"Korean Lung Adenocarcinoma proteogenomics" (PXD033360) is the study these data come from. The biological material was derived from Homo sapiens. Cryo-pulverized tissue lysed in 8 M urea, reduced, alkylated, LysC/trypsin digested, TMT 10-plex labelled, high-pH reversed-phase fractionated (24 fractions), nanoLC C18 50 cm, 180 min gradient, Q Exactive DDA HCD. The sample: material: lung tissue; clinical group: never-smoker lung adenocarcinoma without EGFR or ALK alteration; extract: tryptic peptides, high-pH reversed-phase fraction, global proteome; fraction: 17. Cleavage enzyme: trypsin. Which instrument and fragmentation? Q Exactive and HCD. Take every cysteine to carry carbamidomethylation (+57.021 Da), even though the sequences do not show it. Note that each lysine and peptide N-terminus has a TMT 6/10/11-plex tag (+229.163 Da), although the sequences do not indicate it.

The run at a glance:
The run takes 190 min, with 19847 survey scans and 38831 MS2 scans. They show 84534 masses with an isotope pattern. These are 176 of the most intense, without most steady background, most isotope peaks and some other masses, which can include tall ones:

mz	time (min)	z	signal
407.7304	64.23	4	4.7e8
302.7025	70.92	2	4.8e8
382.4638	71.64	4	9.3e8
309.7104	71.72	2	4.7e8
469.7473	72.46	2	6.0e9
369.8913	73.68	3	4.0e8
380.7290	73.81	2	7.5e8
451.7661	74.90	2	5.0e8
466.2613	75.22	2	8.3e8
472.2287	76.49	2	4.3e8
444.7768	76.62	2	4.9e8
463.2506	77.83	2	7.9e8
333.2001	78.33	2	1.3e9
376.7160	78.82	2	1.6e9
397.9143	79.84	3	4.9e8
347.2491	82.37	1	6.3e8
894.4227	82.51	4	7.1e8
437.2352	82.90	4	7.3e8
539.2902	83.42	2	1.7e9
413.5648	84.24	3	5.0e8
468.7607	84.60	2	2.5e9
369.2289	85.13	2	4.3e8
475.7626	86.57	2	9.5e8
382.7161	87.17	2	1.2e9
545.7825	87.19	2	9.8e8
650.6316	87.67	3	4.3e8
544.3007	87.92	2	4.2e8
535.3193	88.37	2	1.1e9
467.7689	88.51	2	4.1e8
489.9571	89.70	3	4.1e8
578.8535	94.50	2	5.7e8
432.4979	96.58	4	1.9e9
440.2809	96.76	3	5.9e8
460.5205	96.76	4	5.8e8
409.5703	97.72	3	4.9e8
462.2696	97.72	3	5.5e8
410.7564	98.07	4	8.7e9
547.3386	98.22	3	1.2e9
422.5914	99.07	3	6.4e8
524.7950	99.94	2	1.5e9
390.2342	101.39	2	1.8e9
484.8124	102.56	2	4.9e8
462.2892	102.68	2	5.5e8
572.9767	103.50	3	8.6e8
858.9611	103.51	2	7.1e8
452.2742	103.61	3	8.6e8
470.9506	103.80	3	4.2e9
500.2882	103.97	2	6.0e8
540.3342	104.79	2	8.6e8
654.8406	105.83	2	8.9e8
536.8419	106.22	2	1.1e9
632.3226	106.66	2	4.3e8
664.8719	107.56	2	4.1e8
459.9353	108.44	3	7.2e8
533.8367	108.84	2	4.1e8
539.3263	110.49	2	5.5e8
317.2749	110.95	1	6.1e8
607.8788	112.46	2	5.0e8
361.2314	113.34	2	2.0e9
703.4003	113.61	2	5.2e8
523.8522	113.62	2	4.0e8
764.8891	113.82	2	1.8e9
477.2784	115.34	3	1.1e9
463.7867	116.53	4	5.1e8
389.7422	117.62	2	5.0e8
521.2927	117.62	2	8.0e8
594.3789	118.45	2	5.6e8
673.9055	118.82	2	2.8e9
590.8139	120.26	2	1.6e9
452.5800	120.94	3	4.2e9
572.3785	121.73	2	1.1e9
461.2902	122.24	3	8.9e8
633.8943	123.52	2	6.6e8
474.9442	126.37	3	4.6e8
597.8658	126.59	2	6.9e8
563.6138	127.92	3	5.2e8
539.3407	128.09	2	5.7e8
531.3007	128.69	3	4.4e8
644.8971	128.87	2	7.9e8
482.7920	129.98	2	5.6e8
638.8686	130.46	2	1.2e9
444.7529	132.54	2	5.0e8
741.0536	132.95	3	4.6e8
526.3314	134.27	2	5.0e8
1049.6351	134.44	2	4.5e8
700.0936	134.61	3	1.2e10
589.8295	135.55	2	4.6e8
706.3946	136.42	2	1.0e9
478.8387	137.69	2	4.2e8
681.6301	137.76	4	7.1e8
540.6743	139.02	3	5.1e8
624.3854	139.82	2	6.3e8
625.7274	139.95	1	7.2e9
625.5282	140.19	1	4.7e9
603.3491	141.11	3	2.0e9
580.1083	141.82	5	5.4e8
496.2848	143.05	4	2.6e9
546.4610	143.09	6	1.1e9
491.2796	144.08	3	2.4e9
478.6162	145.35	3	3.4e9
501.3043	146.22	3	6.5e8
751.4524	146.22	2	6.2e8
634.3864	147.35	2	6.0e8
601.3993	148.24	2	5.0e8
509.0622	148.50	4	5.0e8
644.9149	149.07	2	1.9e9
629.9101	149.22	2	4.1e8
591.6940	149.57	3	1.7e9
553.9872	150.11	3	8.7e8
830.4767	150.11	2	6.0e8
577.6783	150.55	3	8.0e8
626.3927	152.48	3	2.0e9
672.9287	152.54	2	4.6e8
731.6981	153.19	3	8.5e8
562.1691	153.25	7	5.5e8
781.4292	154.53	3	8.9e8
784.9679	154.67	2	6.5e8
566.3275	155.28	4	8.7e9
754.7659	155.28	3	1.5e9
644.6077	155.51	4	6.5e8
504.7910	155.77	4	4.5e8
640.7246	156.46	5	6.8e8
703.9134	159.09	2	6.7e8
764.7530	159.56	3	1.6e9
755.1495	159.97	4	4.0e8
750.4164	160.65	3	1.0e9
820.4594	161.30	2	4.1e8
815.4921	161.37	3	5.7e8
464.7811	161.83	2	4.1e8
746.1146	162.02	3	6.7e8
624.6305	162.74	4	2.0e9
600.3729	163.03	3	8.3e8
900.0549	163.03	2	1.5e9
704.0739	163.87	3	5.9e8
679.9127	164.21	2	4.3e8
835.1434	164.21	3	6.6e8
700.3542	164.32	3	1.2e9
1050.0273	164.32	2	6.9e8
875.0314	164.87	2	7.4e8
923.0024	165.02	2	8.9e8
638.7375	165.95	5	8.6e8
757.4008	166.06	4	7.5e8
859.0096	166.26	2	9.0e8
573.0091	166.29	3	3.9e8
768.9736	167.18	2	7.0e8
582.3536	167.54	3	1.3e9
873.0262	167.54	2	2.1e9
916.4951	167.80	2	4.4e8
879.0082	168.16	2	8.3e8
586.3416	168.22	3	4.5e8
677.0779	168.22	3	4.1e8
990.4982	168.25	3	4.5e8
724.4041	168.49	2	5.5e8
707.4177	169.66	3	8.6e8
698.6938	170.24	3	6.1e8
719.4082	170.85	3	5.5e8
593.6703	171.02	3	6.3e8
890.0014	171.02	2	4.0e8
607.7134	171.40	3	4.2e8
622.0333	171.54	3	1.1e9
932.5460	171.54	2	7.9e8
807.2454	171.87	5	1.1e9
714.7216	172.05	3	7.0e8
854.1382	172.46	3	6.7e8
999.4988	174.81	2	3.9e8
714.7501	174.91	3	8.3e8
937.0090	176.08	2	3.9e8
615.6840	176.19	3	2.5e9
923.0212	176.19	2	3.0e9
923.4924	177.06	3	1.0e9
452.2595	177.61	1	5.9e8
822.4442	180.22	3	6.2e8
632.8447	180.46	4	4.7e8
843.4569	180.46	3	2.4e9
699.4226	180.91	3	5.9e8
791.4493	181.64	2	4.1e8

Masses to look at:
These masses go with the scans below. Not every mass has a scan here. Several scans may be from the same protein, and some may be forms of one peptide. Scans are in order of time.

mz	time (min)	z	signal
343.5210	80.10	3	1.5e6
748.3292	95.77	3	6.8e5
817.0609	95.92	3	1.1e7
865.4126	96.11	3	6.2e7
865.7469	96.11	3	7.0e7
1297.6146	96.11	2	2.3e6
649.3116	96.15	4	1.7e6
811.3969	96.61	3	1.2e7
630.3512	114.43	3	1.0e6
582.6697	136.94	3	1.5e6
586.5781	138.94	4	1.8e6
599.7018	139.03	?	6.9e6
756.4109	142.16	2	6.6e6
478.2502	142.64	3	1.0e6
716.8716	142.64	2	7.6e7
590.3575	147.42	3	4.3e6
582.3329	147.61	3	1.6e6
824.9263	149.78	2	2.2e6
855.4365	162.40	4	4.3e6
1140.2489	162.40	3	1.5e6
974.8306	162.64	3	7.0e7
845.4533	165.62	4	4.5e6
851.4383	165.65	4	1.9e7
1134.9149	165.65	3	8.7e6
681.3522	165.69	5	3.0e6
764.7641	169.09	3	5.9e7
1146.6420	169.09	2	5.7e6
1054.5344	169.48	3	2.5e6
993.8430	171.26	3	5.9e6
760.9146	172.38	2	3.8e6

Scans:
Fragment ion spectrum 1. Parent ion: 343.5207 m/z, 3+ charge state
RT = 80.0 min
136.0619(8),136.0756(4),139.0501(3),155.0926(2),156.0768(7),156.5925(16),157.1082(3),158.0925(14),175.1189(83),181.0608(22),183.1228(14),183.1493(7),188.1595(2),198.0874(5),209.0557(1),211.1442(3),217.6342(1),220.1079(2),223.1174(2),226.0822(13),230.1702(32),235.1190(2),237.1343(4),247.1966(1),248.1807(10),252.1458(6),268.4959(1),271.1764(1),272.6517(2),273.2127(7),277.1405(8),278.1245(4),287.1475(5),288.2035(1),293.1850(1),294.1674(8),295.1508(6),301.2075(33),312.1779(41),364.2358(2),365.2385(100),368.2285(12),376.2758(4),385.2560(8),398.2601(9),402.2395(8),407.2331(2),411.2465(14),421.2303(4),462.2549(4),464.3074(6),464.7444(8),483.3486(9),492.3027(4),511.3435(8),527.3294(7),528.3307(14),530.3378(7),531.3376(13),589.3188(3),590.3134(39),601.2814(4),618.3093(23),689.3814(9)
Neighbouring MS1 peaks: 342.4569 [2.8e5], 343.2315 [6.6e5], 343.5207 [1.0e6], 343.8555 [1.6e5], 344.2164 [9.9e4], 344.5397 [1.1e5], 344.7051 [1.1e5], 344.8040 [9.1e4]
Assignments: none made
Leading candidate: no confident match

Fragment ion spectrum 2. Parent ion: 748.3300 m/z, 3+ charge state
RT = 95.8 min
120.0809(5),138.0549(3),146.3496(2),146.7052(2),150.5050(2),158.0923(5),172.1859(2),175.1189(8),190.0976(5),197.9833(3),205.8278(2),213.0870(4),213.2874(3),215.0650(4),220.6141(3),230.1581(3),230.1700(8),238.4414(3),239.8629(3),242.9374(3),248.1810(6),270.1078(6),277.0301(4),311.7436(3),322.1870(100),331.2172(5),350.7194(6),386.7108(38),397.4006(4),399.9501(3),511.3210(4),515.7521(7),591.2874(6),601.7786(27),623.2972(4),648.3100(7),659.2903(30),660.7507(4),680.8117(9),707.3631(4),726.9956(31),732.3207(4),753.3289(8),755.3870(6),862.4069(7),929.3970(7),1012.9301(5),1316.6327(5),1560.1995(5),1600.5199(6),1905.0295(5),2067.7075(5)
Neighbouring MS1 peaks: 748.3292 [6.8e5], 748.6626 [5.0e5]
Assignments: 175.12 y1 +R | 322.19 y2 +F | 591.29 y5 +GPD | 386.71 b5++ | 515.75 b7++ +EE | 601.78 b9++ +GD | 659.29 b10++ +D | 753.33 b12++ +ST | 158.09 y1-NH3 | 862.41 y8-CH4SO | 511.32 b3-NH3 | 755.39 b5-NH3 | 727.00 parent-CH4SO+++ | 213.09 internal PD | 270.11 internal GPD | 120.08 F immonium | 230.17 cleaved tag
Leading candidate: AAREDEEGDDSTM[Oxidation]GPDFR, high

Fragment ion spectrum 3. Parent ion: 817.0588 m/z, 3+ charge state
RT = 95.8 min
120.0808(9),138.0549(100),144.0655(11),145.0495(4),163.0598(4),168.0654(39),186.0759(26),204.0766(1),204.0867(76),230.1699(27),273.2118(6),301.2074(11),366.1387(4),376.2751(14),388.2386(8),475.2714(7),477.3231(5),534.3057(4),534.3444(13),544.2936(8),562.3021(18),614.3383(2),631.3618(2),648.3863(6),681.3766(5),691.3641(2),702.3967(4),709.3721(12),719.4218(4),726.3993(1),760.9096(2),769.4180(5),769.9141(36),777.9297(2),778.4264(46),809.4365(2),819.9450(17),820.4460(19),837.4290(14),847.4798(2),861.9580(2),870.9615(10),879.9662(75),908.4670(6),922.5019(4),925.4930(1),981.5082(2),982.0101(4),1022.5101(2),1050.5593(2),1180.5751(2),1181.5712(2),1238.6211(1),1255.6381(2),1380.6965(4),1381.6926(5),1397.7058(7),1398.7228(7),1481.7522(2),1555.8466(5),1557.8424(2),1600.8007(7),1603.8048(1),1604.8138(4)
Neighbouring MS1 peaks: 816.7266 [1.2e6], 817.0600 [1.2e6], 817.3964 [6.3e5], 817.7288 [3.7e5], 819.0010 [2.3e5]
Assignments: 376.28 y1 +K | 477.32 y2 +T | 534.34 y3 +G | 648.39 y4 +N | 719.42 y5 +A | 847.48 y6 +Q | 1255.64 y10 | 301.21 b1 +A | 388.24 b2 +S | 475.27 b3 +S | 562.30 b4 +S | 709.37 b5 +F | 837.43 b6 +Q | 908.47 b7 +A | 1022.51 b8 +N | 1180.58 b10 +GT | 631.36 y4-NH3 | 702.40 y5-NH3 | 1238.62 y10-NH3 | 544.29 b4-H2O | 691.36 b5-H2O | 273.21 a1 | 534.31 a4 | 681.38 a5 | 809.44 a6 | 138.05 ox HexNAc fragment | 144.07 ox HexNAc fragment | 168.07 ox HexNAc-2H2O | 186.08 ox HexNAc-H2O | 204.09 ox HexNAc | 366.14 ox HexHexNAc | 778.43 Y0++ | 879.97 Y1++ | 981.51 Y2++ | 1555.85 Y0 | 120.08 F immonium | 230.17 cleaved tag | 982.01 Y2++ isotope | 1181.57 b10 isotope
Leading candidate: ASSSFQAN[Glycan:HexNAc2Hex3]GTK at M+1, high

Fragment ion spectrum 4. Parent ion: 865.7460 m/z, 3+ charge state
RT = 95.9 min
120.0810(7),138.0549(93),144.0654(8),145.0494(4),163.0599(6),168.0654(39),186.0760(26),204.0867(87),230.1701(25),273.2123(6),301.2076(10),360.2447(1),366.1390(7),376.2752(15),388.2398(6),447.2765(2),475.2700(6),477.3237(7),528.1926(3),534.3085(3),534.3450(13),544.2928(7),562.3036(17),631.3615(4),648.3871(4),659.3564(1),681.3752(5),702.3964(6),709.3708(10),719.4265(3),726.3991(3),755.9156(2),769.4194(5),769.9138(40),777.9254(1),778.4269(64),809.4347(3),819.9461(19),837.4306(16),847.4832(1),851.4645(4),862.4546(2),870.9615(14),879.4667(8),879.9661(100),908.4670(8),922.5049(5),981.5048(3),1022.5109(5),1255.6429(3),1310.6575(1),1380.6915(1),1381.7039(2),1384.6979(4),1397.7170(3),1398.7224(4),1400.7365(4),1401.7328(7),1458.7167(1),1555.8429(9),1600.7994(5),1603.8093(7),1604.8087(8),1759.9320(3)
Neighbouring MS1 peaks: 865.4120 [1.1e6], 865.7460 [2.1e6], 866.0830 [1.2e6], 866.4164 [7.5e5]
Assignments: 376.28 y1 +K | 477.32 y2 +T | 534.35 y3 +G | 648.39 y4 +N | 719.43 y5 +A | 847.48 y6 +Q | 1255.64 y10 | 301.21 b1 +A | 388.24 b2 +S | 475.27 b3 +S | 562.30 b4 +S | 709.37 b5 +F | 837.43 b6 +Q | 908.47 b7 +A | 1022.51 b8 +N | 631.36 y4-NH3 | 702.40 y5-NH3 | 544.29 b4-H2O | 273.21 a1 | 360.24 a2 | 447.28 a3 | 534.31 a4 | 681.38 a5 | 809.43 a6 | 138.05 ox HexNAc fragment | 144.07 ox HexNAc fragment | 168.07 ox HexNAc-2H2O | 186.08 ox HexNAc-H2O | 204.09 ox HexNAc | 366.14 ox HexHexNAc | 528.19 ox Hex2HexNAc | 778.43 Y0++ | 879.97 Y1++ | 981.50 Y2++ | 1555.84 Y0 | 120.08 F immonium | 230.17 cleaved tag
Leading candidate: ASSSFQANGTK, glycosylated (about 1038 Da of glycan, composition uncertain), taking the precursor as the M+1 isotope peak, high

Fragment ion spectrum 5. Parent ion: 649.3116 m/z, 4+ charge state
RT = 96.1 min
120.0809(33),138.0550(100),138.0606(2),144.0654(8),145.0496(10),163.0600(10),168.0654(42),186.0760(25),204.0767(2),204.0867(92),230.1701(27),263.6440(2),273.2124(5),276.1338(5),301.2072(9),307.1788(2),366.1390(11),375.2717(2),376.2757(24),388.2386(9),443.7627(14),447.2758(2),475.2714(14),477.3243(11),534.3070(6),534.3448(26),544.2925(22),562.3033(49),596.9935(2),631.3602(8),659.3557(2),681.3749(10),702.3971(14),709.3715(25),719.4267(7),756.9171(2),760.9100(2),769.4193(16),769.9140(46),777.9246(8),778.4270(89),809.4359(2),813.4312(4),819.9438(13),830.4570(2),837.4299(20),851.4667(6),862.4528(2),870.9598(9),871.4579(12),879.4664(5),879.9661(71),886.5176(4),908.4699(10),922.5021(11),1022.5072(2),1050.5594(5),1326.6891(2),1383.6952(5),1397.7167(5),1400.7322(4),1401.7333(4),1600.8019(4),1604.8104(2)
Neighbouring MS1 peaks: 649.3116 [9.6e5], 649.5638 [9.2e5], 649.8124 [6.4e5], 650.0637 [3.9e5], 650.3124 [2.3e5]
Assignments: 376.28 y1 +K | 477.32 y2 +T | 534.34 y3 +G | 719.43 y5 +AN | 301.21 b1 +A | 388.24 b2 +S | 475.27 b3 +S | 562.30 b4 +S | 709.37 b5 +F | 837.43 b6 +Q | 908.47 b7 +A | 1022.51 b8 +N | 631.36 y4-NH3 | 702.40 y5-NH3 | 830.46 y6-NH3 | 544.29 b4-H2O | 273.21 a1 | 447.28 a3 | 534.31 a4 | 681.37 a5 | 809.44 a6 | 138.06 ox HexNAc fragment | 144.07 ox HexNAc fragment | 168.07 ox HexNAc-2H2O | 186.08 ox HexNAc-H2O | 204.09 ox HexNAc | 366.14 ox HexHexNAc | 778.43 Y0++ | 879.97 Y1++ | 276.13 internal FQ | 120.08 F immonium | 230.17 cleaved tag
Leading candidate: ASSSFQANGTK plus an N-glycan near 1038 Da; its composition is open, high

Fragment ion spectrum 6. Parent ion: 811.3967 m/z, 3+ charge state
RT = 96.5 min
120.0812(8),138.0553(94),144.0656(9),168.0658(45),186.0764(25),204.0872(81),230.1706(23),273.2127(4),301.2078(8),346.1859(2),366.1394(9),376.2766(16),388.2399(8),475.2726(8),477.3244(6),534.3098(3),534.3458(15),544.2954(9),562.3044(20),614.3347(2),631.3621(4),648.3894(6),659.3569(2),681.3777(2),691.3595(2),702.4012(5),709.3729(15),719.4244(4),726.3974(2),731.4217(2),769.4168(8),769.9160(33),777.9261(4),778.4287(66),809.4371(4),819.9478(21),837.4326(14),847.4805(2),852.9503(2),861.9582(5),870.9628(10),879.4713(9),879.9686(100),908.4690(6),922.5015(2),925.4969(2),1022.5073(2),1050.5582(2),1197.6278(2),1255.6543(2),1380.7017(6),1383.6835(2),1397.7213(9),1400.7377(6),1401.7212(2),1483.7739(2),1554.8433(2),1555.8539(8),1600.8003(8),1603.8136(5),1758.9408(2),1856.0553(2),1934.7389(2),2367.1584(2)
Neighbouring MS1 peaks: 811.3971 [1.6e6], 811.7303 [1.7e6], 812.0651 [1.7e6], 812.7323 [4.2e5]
Assignments: 376.28 y1 +K | 477.32 y2 +T | 534.35 y3 +G | 648.39 y4 +N | 719.42 y5 +A | 847.48 y6 +Q | 1255.65 y10 | 301.21 b1 +A | 388.24 b2 +S | 475.27 b3 +S | 562.30 b4 +S | 709.37 b5 +F | 837.43 b6 +Q | 908.47 b7 +A | 1022.51 b8 +N | 631.36 y4-NH3 | 702.40 y5-NH3 | 544.30 b4-H2O | 691.36 b5-H2O | 273.21 a1 | 534.31 a4 | 681.38 a5 | 809.44 a6 | 138.06 ox HexNAc fragment | 144.07 ox HexNAc fragment | 168.07 ox HexNAc-2H2O | 186.08 ox HexNAc-H2O | 204.09 ox HexNAc | 366.14 ox HexHexNAc | 778.43 Y0++ | 879.97 Y1++ | 1555.85 Y0 | 1758.94 Y1 | 120.08 F immonium | 230.17 cleaved tag
Leading candidate: ASSSFQANGTK plus an N-glycan near 876 Da; its composition is open, high

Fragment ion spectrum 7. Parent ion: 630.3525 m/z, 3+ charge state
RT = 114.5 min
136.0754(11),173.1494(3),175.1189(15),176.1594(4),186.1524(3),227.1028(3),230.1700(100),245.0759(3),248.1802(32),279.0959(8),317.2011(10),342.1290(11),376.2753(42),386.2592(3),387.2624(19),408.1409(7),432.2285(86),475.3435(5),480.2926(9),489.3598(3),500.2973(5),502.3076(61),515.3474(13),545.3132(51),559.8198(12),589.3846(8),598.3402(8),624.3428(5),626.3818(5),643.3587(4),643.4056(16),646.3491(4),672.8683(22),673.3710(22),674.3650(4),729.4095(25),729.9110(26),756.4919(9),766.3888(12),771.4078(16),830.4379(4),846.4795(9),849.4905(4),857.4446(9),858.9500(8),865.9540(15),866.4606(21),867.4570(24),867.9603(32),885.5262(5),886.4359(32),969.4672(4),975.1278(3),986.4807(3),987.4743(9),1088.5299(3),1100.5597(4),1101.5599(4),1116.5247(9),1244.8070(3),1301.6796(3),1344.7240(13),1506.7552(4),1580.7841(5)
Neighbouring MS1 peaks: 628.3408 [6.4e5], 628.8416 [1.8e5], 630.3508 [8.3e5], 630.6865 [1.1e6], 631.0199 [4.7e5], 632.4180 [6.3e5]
Assignments: 376.28 y1 +K | 387.26 y4++ +LQR | 502.31 y6++ +TE | 559.82 y7++ +D | 624.34 y8++ +E | 1344.72 y9 +P | 672.87 y9++ | 729.41 y10++ +L | 317.20 b1 +S | 432.23 b2 +D | 545.31 b3 +L | 771.41 b5 +PE | 886.44 b6 +D | 987.47 b7 +T | 1116.52 b8 +E | 515.35 y2-NH3 | 643.41 y3-NH3 | 756.49 y4-NH3 | 885.53 y5-NH3 | 969.47 b7-H2O | 1088.53 a8 | 227.10 internal PE | 245.08 internal ED | 342.13 internal PED | 230.17 cleaved tag | 673.37 y9++ isotope | 729.91 y10++ isotope
Leading candidate: SDLPEDTELQRK, very high

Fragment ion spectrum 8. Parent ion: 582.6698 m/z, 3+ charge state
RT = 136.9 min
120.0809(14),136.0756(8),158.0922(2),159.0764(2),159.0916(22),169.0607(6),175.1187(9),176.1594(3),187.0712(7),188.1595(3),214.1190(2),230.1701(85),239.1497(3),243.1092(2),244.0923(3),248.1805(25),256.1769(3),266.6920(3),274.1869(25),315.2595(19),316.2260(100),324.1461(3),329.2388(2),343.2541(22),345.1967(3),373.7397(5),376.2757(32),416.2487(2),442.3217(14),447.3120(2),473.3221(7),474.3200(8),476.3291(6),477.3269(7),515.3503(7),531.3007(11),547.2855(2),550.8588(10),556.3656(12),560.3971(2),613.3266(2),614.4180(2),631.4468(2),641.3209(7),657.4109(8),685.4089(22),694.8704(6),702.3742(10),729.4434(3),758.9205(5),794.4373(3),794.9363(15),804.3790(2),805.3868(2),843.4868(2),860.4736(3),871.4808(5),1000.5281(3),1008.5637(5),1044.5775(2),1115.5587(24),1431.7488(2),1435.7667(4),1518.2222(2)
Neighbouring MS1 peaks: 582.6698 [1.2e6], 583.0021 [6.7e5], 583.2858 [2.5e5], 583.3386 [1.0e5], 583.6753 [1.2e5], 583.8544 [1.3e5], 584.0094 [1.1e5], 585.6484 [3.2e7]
Assignments: 376.28 y1 +K | 266.69 y2++ +R | 631.45 y3 +V | 316.23 y3++ | 373.74 y4++ +D | 531.30 y6++ +WE | 702.37 y9++ +VNE | 343.25 b1 +I | 442.32 b2 +V | 556.37 b3 +N | 685.41 b4 +E | 871.48 b5 +W | 1000.53 b6 +E | 1115.56 b7 +D | 515.35 y2-NH3 | 614.42 y3-NH3 | 729.44 y4-NH3 | 315.26 a1 | 657.41 a4 | 843.49 a5 | 214.12 internal VN | 244.09 internal NE | 256.18 internal VR | 159.09 W immonium | 230.17 cleaved tag
Leading candidate: IVNEWEDVRK, very high

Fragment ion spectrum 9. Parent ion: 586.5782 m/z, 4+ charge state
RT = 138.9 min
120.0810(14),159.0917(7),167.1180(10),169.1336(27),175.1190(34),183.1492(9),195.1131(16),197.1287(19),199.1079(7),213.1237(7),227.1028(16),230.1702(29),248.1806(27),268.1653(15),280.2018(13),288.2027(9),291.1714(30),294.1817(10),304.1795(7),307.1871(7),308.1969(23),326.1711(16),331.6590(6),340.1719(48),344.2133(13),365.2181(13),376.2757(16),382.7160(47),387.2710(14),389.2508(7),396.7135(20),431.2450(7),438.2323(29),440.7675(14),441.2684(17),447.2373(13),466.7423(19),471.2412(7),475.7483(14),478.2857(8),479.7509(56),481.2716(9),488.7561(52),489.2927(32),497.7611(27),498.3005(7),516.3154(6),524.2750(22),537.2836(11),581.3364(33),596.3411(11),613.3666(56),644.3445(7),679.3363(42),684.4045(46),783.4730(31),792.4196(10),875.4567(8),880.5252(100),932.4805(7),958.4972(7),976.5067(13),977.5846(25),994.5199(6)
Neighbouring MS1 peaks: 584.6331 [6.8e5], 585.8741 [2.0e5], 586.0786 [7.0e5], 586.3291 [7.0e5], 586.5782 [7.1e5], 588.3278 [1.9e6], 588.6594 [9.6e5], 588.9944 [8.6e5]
Assignments: 175.12 y1 +R | 288.20 y2 +L | 387.27 y3 +V | 516.32 y4 +E | 613.37 y5 +P | 307.19 y5++ | 684.40 y6 +A | 783.47 y7 +V | 880.53 y8 +P | 440.77 y8++ | 977.58 y9 +P | 489.29 y9++ | 344.21 b1 +N | 481.27 b2 +H | 498.30 y4-H2O | 596.34 y5-NH3 | 679.34 b4-CH4SO | 792.42 b5-CH4SO | 994.52 b7-CH4SO | 268.17 internal PVA | 294.18 internal PPV | 308.20 internal PPL | 326.17 internal PEV | 365.22 internal PPVA | 230.17 cleaved tag | 441.27 y8++ isotope
Leading candidate: NHM[Oxidation]DITTPPLPPVAPEVLR at M+1, low; else NHMDITTP[Oxidation]PLPPVAPEVLR at M+1, very low; else NHMDITTPP[Oxidation]LPPVAPEVLR at M+1, very low
The site of the modification is ambiguous.

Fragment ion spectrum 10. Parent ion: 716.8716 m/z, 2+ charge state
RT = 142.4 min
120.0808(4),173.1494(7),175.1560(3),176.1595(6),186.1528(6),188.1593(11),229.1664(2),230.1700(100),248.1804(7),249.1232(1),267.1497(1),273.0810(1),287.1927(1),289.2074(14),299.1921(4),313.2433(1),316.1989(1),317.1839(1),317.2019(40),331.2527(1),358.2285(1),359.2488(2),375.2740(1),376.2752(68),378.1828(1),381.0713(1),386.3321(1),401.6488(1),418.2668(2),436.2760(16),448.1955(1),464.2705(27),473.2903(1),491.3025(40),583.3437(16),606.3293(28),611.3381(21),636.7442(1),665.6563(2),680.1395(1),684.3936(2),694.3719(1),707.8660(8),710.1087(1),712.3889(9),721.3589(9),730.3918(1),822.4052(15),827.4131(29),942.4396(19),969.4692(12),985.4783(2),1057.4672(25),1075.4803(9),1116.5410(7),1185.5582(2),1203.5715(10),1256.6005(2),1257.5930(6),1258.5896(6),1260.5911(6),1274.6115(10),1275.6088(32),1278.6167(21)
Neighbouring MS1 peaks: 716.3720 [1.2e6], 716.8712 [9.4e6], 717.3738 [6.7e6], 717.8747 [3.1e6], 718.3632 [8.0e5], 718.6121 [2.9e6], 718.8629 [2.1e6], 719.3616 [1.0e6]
Assignments: 376.28 y1 +K | 491.30 y2 +D | 606.33 y3 +D | 721.36 y4 +D | 822.41 y5 +T | 969.47 y6 +F | 1116.54 y7 +F | 317.20 b1 +S | 464.27 b2 +F | 611.34 b3 +F | 712.39 b4 +T | 827.41 b5 +D | 942.44 b6 +D | 1057.47 b7 +D | 359.25 y1-NH3 | 473.29 y2-H2O | 694.37 b4-H2O | 289.21 a1 | 436.28 a2 | 583.34 a3 | 684.39 a4 | 707.87 parent-H2O++ | 249.12 internal FT | 120.08 F immonium | 230.17 cleaved tag
Leading candidate: SFFTDDDK, very high

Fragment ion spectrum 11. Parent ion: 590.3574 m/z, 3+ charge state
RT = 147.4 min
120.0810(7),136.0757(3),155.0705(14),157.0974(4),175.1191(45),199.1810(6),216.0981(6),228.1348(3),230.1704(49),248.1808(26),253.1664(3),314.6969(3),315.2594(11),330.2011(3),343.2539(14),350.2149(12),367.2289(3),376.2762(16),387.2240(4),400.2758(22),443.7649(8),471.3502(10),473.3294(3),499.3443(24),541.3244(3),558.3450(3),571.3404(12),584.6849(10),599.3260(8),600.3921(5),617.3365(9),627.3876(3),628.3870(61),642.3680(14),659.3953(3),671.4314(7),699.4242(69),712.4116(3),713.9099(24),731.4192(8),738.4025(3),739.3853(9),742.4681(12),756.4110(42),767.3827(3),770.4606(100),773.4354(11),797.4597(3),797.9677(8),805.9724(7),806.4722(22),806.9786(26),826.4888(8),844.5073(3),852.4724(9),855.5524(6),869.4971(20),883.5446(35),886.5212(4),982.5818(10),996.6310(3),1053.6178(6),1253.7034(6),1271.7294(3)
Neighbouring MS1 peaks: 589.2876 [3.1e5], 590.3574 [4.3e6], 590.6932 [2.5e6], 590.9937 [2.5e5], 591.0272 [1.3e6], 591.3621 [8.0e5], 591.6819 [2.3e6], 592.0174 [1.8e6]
Assignments: 175.12 y1 +R | 558.35 y4 +NLR | 659.40 y5 +T | 330.20 y5++ | 773.44 y6 +N | 387.22 y6++ | 886.52 y7 +I | 443.76 y7++ | 571.34 y10++ +AAL | 713.91 y13++ +GVE | 343.25 b1 +L | 400.28 b2 +G | 499.34 b3 +V | 628.39 b4 +E | 699.42 b5 +A | 770.46 b6 +A | 883.54 b7 +L | 996.63 b8 +I | 541.32 y4-NH3 | 642.37 y5-NH3 | 756.41 y6-NH3 | 869.50 y7-NH3 | 982.58 y8-NH3 | 1053.62 y9-NH3 | 1253.70 y11-NH3 | 315.26 a1 | 471.35 a3 | 600.39 a4 | 671.43 a5 | 742.47 a6 | 855.55 a7 | 584.68 parent-NH3+++ | 157.10 internal GV | 216.10 internal NT | 228.13 internal IN | 230.17 cleaved tag
Leading candidate: LGVEAALINTNLRR, very high

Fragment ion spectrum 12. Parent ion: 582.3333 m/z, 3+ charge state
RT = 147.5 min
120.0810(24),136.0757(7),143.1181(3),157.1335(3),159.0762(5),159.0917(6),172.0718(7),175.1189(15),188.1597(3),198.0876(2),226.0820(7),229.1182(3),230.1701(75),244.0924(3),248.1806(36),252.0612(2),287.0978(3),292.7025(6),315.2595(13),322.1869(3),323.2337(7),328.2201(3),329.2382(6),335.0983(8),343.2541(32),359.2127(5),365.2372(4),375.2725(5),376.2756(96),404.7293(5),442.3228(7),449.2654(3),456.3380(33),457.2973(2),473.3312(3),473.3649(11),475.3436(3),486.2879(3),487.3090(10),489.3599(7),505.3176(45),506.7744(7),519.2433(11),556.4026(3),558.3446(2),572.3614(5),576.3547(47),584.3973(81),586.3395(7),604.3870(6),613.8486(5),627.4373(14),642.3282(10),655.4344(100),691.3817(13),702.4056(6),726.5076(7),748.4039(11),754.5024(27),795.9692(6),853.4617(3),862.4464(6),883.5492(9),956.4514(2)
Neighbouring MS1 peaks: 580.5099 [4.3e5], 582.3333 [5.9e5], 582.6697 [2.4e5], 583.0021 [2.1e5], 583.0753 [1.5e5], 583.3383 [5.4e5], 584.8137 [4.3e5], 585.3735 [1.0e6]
Assignments: 376.28 y1 +K | 505.32 y2 +E | 576.35 y3 +A | 691.38 y4 +D | 748.40 y5 +G | 862.45 y6 +N | 343.25 b1 +L | 456.34 b2 +L | 584.40 b3 +Q | 655.43 b4 +A | 754.50 b5 +V | 883.55 b6 +E | 487.31 y2-H2O | 558.34 y3-H2O | 315.26 a1 | 556.40 a3 | 627.44 a4 | 726.51 a5 | 172.07 internal NG | 226.08 internal EN-H2O | 229.12 internal VE | 244.09 internal EN | 287.10 internal NGD | 230.17 cleaved tag
Leading candidate: LLQAVENGDAEK, very high

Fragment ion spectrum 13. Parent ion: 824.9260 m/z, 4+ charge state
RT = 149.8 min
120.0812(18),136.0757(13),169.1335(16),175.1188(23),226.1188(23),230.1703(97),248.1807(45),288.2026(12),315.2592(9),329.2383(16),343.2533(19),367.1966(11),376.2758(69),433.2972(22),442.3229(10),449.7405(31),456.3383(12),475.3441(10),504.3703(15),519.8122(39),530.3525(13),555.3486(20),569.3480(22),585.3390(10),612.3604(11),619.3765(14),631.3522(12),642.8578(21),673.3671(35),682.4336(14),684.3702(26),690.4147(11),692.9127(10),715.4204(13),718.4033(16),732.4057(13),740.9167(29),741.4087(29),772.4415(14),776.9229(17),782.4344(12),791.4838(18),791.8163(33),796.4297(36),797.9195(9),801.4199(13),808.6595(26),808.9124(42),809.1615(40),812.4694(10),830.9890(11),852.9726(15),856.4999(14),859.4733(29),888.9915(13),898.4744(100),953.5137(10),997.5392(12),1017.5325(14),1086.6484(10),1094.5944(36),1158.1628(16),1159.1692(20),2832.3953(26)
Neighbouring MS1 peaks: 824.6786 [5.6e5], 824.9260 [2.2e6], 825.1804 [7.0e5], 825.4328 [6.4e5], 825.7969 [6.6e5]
Assignments: none made
Leading candidate: no reliable match

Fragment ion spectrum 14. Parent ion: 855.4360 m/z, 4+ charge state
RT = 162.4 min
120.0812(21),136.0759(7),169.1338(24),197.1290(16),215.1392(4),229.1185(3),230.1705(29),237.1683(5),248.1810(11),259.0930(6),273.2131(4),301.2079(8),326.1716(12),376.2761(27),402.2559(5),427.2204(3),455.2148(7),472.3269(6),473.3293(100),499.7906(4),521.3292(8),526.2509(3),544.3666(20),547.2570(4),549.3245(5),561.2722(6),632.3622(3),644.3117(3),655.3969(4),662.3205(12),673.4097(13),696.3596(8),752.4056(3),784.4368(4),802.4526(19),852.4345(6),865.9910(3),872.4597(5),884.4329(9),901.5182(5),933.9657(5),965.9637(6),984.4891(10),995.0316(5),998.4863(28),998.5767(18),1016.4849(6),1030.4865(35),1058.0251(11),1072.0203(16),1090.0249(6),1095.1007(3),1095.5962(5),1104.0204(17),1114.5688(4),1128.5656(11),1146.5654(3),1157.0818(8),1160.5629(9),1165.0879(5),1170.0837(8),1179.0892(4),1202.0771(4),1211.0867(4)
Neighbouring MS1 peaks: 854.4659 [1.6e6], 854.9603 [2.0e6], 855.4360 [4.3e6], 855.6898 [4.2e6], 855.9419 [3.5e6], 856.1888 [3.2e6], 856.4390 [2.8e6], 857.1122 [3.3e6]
Assignments: 376.28 y1 +K | 473.33 y2 +P | 237.17 y2++ | 544.37 y3 +A | 673.41 y4 +E | 802.45 y5 +E | 901.52 y6 +V | 998.58 y7 +P | 499.79 y7++ | 301.21 b1 +A | 402.26 b2 +T | 549.32 b3 +F | 696.36 b4 +M[Oxidation] | 884.43 b14++ | 965.96 b15++ +Y | 1030.49 b16++ +E | 1104.02 b17++ +F | 1160.56 b18++ +L | 1211.09 b19++ +T | 655.40 y4-H2O | 784.44 y5-H2O | 632.36 b4-CH4SO | 1202.08 b19-H2O++ | 273.21 a1 | 521.33 a3 | 169.13 internal PV-CO | 197.13 internal PV | 215.14 internal LT | 229.12 internal VE | 259.09 internal EE | 326.17 internal PVE | 427.22 internal TPVE | 455.21 internal PVEE | 526.25 internal PVEEA | 120.08 F immonium | 136.08 Y immonium | 230.17 cleaved tag
Leading candidate: ATFM[Oxidation]VGSYGPRPEEYEFLTPVEEAPK, very high

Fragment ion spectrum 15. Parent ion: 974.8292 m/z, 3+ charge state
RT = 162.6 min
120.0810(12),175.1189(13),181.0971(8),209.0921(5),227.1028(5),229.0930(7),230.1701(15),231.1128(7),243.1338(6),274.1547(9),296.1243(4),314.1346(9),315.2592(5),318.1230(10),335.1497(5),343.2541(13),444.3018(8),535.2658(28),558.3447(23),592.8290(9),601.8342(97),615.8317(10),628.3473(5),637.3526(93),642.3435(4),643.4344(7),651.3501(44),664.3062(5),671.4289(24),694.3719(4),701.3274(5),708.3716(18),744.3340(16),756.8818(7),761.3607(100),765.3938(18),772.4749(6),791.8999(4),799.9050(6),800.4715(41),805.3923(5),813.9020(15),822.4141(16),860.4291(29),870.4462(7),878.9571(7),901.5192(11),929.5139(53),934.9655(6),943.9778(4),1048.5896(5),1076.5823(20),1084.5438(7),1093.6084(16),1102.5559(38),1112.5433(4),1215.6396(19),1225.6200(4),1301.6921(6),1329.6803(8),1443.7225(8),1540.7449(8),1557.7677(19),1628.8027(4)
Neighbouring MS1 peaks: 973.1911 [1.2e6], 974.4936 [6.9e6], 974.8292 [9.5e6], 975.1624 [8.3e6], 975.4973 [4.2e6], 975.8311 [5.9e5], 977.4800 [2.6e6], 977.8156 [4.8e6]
Assignments: 175.12 y1 +R | 335.15 y2 +C | 535.27 y4 +SL | 664.31 y5 +E | 761.36 y6 +P | 860.43 y7 +V | 1102.56 y9 +EL | 1215.64 y10 +L | 1329.68 y11 +N | 1443.72 y12 +N | 1557.77 y13 +N | 1628.80 y14 +A | 343.25 b1 +L | 444.30 b2 +T | 558.34 b3 +N | 671.43 b4 +L | 800.47 b5 +E | 929.51 b6 +E | 1076.58 b7 +F | 318.12 y2-NH3 | 744.33 y6-NH3 | 1084.54 y9-H2O | 1540.74 y13-NH3 | 1301.69 b10-CH4SO | 315.26 a1 | 643.43 a4 | 772.47 a5 | 901.52 a6 | 1048.59 a7 | 209.09 internal PE-H2O | 227.10 internal PE | 229.09 internal NN | 243.13 internal LE | 296.12 internal PES-H2O | 314.13 internal PES | 120.08 F immonium | 230.17 cleaved tag
Leading candidate: LTNLEEFM[Oxidation]AANNNLELVPESLCR, high

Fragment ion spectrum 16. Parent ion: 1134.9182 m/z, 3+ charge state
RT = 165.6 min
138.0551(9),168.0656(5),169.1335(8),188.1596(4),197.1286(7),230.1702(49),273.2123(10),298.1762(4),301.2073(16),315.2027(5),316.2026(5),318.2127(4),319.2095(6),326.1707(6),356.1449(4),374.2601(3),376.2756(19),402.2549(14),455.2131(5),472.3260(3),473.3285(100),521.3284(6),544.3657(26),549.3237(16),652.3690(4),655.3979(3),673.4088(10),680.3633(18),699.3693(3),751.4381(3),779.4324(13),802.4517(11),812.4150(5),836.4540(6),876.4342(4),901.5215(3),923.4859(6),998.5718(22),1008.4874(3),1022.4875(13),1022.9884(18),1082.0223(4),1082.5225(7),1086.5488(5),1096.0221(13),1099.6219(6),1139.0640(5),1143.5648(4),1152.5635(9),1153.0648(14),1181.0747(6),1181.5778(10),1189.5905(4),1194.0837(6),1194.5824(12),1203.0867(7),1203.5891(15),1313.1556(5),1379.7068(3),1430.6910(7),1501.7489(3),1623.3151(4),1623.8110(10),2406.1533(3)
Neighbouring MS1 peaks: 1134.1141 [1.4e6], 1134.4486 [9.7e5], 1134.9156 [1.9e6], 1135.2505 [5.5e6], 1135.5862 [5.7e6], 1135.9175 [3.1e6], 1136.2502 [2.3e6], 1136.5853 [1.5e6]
Compared with scan 14, the neutral mass is about 15.98 Da lighter. The peaks in common include scan 14's b3, y1, y2, y3, y4, y5, y6 and y7. Moved by the same mass, divided by the ion's charge: that scan's b4 to 680.36, b14++ to 876.43, b16++ to 1022.49, b17++ to 1096.02, b18++ to 1152.56.
Assignments: 376.28 y1 +K | 473.33 y2 +P | 544.37 y3 +A | 673.41 y4 +E | 802.45 y5 +E | 901.52 y6 +V | 998.57 y7 +P | 1099.62 y8 +T | 301.21 b1 +A | 402.25 b2 +T | 549.32 b3 +F | 680.36 b4 +M | 779.43 b5 +V | 836.45 b6 +G | 923.49 b7 +S | 1086.55 b8 +Y | 1143.56 b9 +G | 876.43 b14++ | 1022.49 b16++ +YE | 1096.02 b17++ +F | 1152.56 b18++ +L | 1203.09 b19++ +T | 655.40 y4-H2O | 1379.71 b11-NH3 | 1194.08 b19-H2O++ | 1194.58 b19-NH3++ | 273.21 a1 | 374.26 a2 | 521.33 a3 | 652.37 a4 | 751.44 a5 | 169.13 internal PV-CO | 197.13 internal PV | 298.18 internal TPV | 326.17 internal PVE | 356.14 internal PEE | 455.21 internal PVEE | 230.17 cleaved tag | 1022.99 b16++ isotope | 1153.06 b18++ isotope | 1203.59 b19++ isotope
Leading candidate: ATFMVGSYGPRPEEYEFLTPVEEAPK, very high

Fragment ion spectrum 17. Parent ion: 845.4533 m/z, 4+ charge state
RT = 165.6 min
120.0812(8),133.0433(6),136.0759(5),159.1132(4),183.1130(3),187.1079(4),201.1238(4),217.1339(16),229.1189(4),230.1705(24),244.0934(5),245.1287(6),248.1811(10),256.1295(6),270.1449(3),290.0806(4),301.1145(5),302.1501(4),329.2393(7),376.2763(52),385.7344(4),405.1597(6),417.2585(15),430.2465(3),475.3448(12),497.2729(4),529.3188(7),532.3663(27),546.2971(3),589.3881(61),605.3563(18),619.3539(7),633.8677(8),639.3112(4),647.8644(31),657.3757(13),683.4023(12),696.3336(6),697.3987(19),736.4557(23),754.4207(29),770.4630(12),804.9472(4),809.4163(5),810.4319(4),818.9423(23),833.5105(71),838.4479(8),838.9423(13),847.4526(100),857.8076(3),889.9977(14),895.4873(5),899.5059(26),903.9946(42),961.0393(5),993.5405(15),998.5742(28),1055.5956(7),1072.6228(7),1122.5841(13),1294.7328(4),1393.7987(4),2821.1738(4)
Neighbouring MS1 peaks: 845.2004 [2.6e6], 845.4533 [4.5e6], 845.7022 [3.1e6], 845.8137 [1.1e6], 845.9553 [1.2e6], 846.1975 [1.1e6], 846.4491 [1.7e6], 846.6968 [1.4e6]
Assignments: 376.28 y1 +K | 475.34 y2 +V | 532.37 y3 +G | 589.39 y4 +G | 736.46 y5 +F | 833.51 y6 +P | 417.26 y6++ | 993.54 y7 +C | 497.27 y7++ | 1122.58 y8 +E | 329.24 b1 +V | 529.32 b3 +AE | 657.38 b4 +Q | 770.46 b5 +L | 899.51 b6 +E | 998.57 b7 +V | 1055.60 b8 +G | 1393.80 b12-CH4SO | 159.11 internal SV-CO | 183.11 internal IS-H2O | 187.11 internal SV | 201.12 internal IS | 217.13 internal PF-CO | 229.12 internal EV | 244.09 internal NE | 245.13 internal PF | 290.08 internal EC | 301.11 internal NEG | 302.15 internal PFG | 405.16 internal CPF | 120.08 F immonium | 133.04 C(cam) immonium | 230.17 cleaved tag
Leading candidate: VAEQLEVGM[Oxidation]VGVNEGLISSVECPFGGVK, high

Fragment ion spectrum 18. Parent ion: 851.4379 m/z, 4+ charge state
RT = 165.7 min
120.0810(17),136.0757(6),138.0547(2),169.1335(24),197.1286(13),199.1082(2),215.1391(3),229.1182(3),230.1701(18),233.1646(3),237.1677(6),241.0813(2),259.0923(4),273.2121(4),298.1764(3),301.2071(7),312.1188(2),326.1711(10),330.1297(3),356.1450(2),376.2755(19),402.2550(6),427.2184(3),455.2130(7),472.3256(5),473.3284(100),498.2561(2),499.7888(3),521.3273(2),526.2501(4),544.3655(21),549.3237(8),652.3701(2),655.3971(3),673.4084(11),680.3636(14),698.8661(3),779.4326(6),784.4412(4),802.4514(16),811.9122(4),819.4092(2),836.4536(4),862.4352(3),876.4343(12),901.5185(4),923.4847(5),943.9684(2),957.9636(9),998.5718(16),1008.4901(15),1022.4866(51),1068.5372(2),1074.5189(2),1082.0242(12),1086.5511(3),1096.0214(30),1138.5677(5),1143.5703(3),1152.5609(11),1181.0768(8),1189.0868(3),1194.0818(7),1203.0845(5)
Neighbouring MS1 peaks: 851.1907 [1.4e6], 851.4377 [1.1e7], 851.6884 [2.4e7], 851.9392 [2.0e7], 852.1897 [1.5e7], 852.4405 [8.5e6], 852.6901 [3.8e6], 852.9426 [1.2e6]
The same neutral mass as scan 16, in a different charge state and at about the same time. The peaks in common include scan 16's b19++, y1, y2, y3, y4, y5, y6 and y7.
Assignments: 376.28 y1 +K | 473.33 y2 +P | 237.17 y2++ | 544.37 y3 +A | 673.41 y4 +E | 802.45 y5 +E | 901.52 y6 +V | 998.57 y7 +P | 499.79 y7++ | 301.21 b1 +A | 402.26 b2 +T | 549.32 b3 +F | 680.36 b4 +M | 779.43 b5 +V | 836.45 b6 +G | 923.48 b7 +S | 1086.55 b8 +Y | 1143.57 b9 +G | 698.87 b11++ +PR | 811.91 b13++ +PE | 876.43 b14++ +E | 957.96 b15++ +Y | 1022.49 b16++ +E | 1096.02 b17++ +F | 1152.56 b18++ +L | 1203.08 b19++ +T | 655.40 y4-H2O | 784.44 y5-H2O | 1068.54 b8-H2O | 1194.08 b19-H2O++ | 273.21 a1 | 521.33 a3 | 652.37 a4 | 169.13 internal PV-CO | 197.13 internal PV | 199.11 internal TP | 215.14 internal LT | 229.12 internal VE | 241.08 internal EE-H2O | 259.09 internal EE | 298.18 internal TPV | 312.12 internal EEA-H2O | 326.17 internal PVE | 330.13 internal EEA | 356.15 internal PEE | 427.22 internal TPVE | 455.21 internal PVEE | 526.25 internal PVEEA | 120.08 F immonium | 136.08 Y immonium | 230.17 cleaved tag
Leading candidate: ATFMVGSYGPRPEEYEFLTPVEEAPK, very high

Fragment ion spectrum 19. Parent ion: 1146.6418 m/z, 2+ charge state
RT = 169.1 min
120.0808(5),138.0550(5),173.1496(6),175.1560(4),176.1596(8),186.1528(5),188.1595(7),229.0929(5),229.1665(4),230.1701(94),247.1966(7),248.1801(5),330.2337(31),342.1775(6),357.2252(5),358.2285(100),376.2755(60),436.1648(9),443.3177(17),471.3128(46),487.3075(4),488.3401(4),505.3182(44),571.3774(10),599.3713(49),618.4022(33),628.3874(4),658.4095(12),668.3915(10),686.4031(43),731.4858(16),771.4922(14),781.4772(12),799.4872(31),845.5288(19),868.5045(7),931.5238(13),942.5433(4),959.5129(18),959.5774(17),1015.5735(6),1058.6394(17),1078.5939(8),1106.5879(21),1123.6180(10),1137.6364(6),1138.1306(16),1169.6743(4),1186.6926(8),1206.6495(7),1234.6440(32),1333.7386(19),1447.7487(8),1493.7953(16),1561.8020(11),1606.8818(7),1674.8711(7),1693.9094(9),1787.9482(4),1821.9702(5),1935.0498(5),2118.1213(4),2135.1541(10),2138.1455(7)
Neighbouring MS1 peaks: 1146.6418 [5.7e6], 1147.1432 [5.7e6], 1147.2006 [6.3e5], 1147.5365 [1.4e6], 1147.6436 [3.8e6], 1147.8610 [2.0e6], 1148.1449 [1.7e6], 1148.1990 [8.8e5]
Assignments: 376.28 y1 +K | 505.32 y2 +E | 618.40 y3 +L | 731.49 y4 +L | 845.53 y5 +N | 959.58 y6 +N | 1058.64 y7 +V | 1186.69 y8 +Q | 1493.80 y10 +CF | 1606.88 y11 +L | 1693.91 y12 +S | 1821.97 y13 +Q | 1935.05 y14 +I | 358.23 b1 +Q | 471.31 b2 +I | 599.37 b3 +Q | 686.40 b4 +S | 799.49 b5 +L | 959.51 b6 +C | 1106.59 b7 +F | 1234.64 b8 +Q | 1447.75 b10 +VN | 1561.80 b11 +N | 1674.87 b12 +L | 487.31 y2-H2O | 942.54 y6-NH3 | 1169.67 y8-NH3 | 668.39 b4-H2O | 781.48 b5-H2O | 330.23 a1 | 443.32 a2 | 571.38 a3 | 658.41 a4 | 771.49 a5 | 931.52 a6 | 1078.59 a7 | 1206.65 a8 | 1137.64 parent-H2O++ | 1138.13 parent-NH3++ | 229.09 internal NN | 342.18 internal QVN | 436.16 internal CFQ | 120.08 F immonium | 230.17 cleaved tag
Leading candidate: QIQSLCFQVNNLLEK, very high

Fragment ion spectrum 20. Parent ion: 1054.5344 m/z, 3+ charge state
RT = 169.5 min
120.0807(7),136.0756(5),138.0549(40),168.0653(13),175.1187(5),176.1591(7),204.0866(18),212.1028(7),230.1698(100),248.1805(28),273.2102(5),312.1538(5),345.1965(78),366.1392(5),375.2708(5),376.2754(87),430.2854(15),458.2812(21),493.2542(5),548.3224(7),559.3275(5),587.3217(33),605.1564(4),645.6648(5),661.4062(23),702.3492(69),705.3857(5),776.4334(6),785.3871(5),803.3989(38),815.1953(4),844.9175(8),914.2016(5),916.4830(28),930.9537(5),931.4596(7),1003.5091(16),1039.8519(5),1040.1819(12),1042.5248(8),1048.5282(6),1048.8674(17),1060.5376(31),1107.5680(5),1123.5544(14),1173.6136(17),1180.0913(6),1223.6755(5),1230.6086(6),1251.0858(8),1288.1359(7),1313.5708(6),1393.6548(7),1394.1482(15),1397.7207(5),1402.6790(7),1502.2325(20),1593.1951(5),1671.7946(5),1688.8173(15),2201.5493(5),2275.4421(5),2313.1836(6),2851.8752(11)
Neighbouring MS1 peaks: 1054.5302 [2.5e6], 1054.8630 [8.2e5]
Assignments: 376.28 y1 +K | 548.32 y3 +GD | 661.41 y4 +L | 776.43 y5 +D | 1688.82 y13 | 844.92 y13++ | 930.95 y15++ +TA | 1123.55 y19++ | 1180.09 y20++ +L | 1230.61 y21++ +T | 1288.14 y22++ +D | 345.20 b1 +D | 458.28 b2 +I | 587.32 b3 +E | 702.35 b4 +D | 803.40 b5 +T | 916.48 b6 +L | 1003.51 b7 +S | 1060.54 b8 +G | 1173.61 b9 +I | 1251.09 b21++ | 1393.65 b24++ +LGD | 1397.72 y10-NH3 | 1671.79 y13-NH3 | 785.39 b5-H2O | 1042.52 b8-H2O | 430.29 a2 | 559.33 a3 | 1048.53 parent-H2O+++ | 1048.87 parent-NH3+++ | 120.08 F immonium | 230.17 cleaved tag | 931.46 y15++ isotope | 1394.15 b24++ isotope
Leading candidate: DIEDTLSGIQTAGCGSTFFRDLGDK, very high

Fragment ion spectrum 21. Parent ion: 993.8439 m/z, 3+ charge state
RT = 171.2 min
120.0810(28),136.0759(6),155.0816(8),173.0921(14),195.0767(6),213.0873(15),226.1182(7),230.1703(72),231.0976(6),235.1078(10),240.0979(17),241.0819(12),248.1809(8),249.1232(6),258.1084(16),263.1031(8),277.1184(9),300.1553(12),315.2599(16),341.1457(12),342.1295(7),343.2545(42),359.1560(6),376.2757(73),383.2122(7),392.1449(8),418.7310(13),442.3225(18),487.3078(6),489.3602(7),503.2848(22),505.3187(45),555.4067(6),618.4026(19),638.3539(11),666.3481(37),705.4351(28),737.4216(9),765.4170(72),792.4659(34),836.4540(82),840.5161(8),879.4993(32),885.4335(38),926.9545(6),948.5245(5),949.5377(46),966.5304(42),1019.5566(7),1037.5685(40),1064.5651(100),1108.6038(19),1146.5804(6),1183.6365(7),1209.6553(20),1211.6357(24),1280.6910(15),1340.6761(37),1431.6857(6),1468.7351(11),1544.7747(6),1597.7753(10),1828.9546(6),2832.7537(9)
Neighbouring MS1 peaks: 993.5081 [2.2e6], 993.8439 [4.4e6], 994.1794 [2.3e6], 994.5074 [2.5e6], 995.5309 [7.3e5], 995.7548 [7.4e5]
Assignments: none made
Leading candidate: not identified

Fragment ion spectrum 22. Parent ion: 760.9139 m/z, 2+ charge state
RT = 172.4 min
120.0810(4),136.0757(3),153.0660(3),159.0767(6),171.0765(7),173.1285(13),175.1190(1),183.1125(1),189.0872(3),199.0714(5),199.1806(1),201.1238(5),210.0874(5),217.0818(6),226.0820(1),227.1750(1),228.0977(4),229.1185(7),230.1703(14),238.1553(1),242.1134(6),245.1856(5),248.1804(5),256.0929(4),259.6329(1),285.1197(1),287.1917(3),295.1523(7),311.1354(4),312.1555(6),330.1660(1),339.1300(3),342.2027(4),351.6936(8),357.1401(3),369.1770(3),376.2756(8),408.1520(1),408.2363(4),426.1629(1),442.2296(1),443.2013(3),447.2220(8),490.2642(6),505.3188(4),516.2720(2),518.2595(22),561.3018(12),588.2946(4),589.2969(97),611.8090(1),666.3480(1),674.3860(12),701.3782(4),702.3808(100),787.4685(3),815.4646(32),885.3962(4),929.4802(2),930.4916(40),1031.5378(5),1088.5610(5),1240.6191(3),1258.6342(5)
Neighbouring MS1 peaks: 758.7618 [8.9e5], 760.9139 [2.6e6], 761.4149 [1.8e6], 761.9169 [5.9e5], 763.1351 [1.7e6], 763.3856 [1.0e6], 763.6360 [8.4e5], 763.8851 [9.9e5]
Assignments: 245.19 y2 +LI | 287.19 b1 +G | 447.22 b2 +C | 518.26 b3 +A | 589.30 b4 +A | 702.38 b5 +I | 815.46 b6 +L | 930.49 b7 +D | 1031.54 b8 +T | 1088.56 b9 +G | 227.18 y2-H2O | 1258.63 b11-H2O | 490.26 a3 | 561.30 a4 | 674.39 a5 | 787.47 a6 | 159.08 internal TG | 171.08 internal TS-H2O | 173.13 internal SL-CO | 183.11 internal SL-H2O | 189.09 internal TS | 199.07 internal DT-H2O | 201.12 internal SL | 217.08 internal DT | 229.12 internal LD | 312.16 internal LDT-H2O | 330.17 internal LDT | 342.20 internal ILD | 230.17 cleaved tag
Leading candidate: GCAAILDTGTSLI, very high

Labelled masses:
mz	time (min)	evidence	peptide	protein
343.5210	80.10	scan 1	unknown	-
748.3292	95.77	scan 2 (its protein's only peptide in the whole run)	AAREDEEGDDSTM[Oxidation]GPDFR	COL5A3 (rests on one peptide)
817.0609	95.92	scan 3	ASSSFQAN[Glycan:HexNAc2Hex3]GTK at M+1	NAPSA
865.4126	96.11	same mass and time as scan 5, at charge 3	ASSSFQANGTK carrying about 1038 Da of N-glycan of unsettled composition	NAPSA
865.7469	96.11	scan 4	ASSSFQANGTK with an N-glycan of about 1038 Da, composition not settled, taking the precursor as the M+1 isotope peak	NAPSA
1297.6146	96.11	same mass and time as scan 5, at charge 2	ASSSFQANGTK with an N-glycan of about 1038 Da, composition not settled	NAPSA
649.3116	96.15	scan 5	ASSSFQANGTK with an N-glycan of about 1038 Da, composition not settled	NAPSA
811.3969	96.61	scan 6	ASSSFQANGTK, glycosylated (about 876 Da of glycan, composition uncertain)	NAPSA
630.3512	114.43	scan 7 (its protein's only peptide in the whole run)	SDLPEDTELQRK	RTKN (rests on one peptide)
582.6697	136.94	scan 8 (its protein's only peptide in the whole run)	IVNEWEDVRK	EVI5 (rests on one peptide)
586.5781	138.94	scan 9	NHM[Oxidation]DITTPPLPPVAPEVLR at M+1 (site uncertain)	FAM120A
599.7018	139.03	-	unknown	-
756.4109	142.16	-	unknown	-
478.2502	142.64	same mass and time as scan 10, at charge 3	SFFTDDDK	ARHGDIB
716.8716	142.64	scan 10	SFFTDDDK	ARHGDIB
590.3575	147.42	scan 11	LGVEAALINTNLRR	SLC27A4
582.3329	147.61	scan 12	LLQAVENGDAEK	RAI14
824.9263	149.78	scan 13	unknown	-
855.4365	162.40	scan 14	ATFM[Oxidation]VGSYGPRPEEYEFLTPVEEAPK	ARHGDIB
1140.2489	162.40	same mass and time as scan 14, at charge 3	ATFM[Oxidation]VGSYGPRPEEYEFLTPVEEAPK	ARHGDIB
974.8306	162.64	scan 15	LTNLEEFM[Oxidation]AANNNLELVPESLCR	FLII
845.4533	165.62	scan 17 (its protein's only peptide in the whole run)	VAEQLEVGM[Oxidation]VGVNEGLISSVECPFGGVK	ALDH5A1 (rests on one peptide)
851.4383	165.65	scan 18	ATFMVGSYGPRPEEYEFLTPVEEAPK	ARHGDIB
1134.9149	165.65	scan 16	ATFMVGSYGPRPEEYEFLTPVEEAPK	ARHGDIB
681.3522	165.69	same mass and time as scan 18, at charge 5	ATFMVGSYGPRPEEYEFLTPVEEAPK	ARHGDIB
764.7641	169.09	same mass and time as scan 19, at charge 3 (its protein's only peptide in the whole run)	QIQSLCFQVNNLLEK	COPS4 (rests on one peptide)
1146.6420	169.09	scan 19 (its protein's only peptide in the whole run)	QIQSLCFQVNNLLEK	COPS4 (rests on one peptide)
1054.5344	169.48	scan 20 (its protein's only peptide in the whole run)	DIEDTLSGIQTAGCGSTFFRDLGDK	MICU2 (rests on one peptide)
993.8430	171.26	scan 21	unknown	-
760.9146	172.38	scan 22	GCAAILDTGTSLI	NAPSA

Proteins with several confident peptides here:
- Scans 3, 4, 5, 6 and 22: 2 peptides of Napsin-A (NAPSA, O96009). These scans cover residues 126-136 and 277-289 of its 420 residues.
- Scans 10, 14, 16 and 18: 2 peptides of Rho GDP-dissociation inhibitor 2 (ARHGDIB, P52566). These scans cover residues 139-164 and 176-183 of its 201 residues.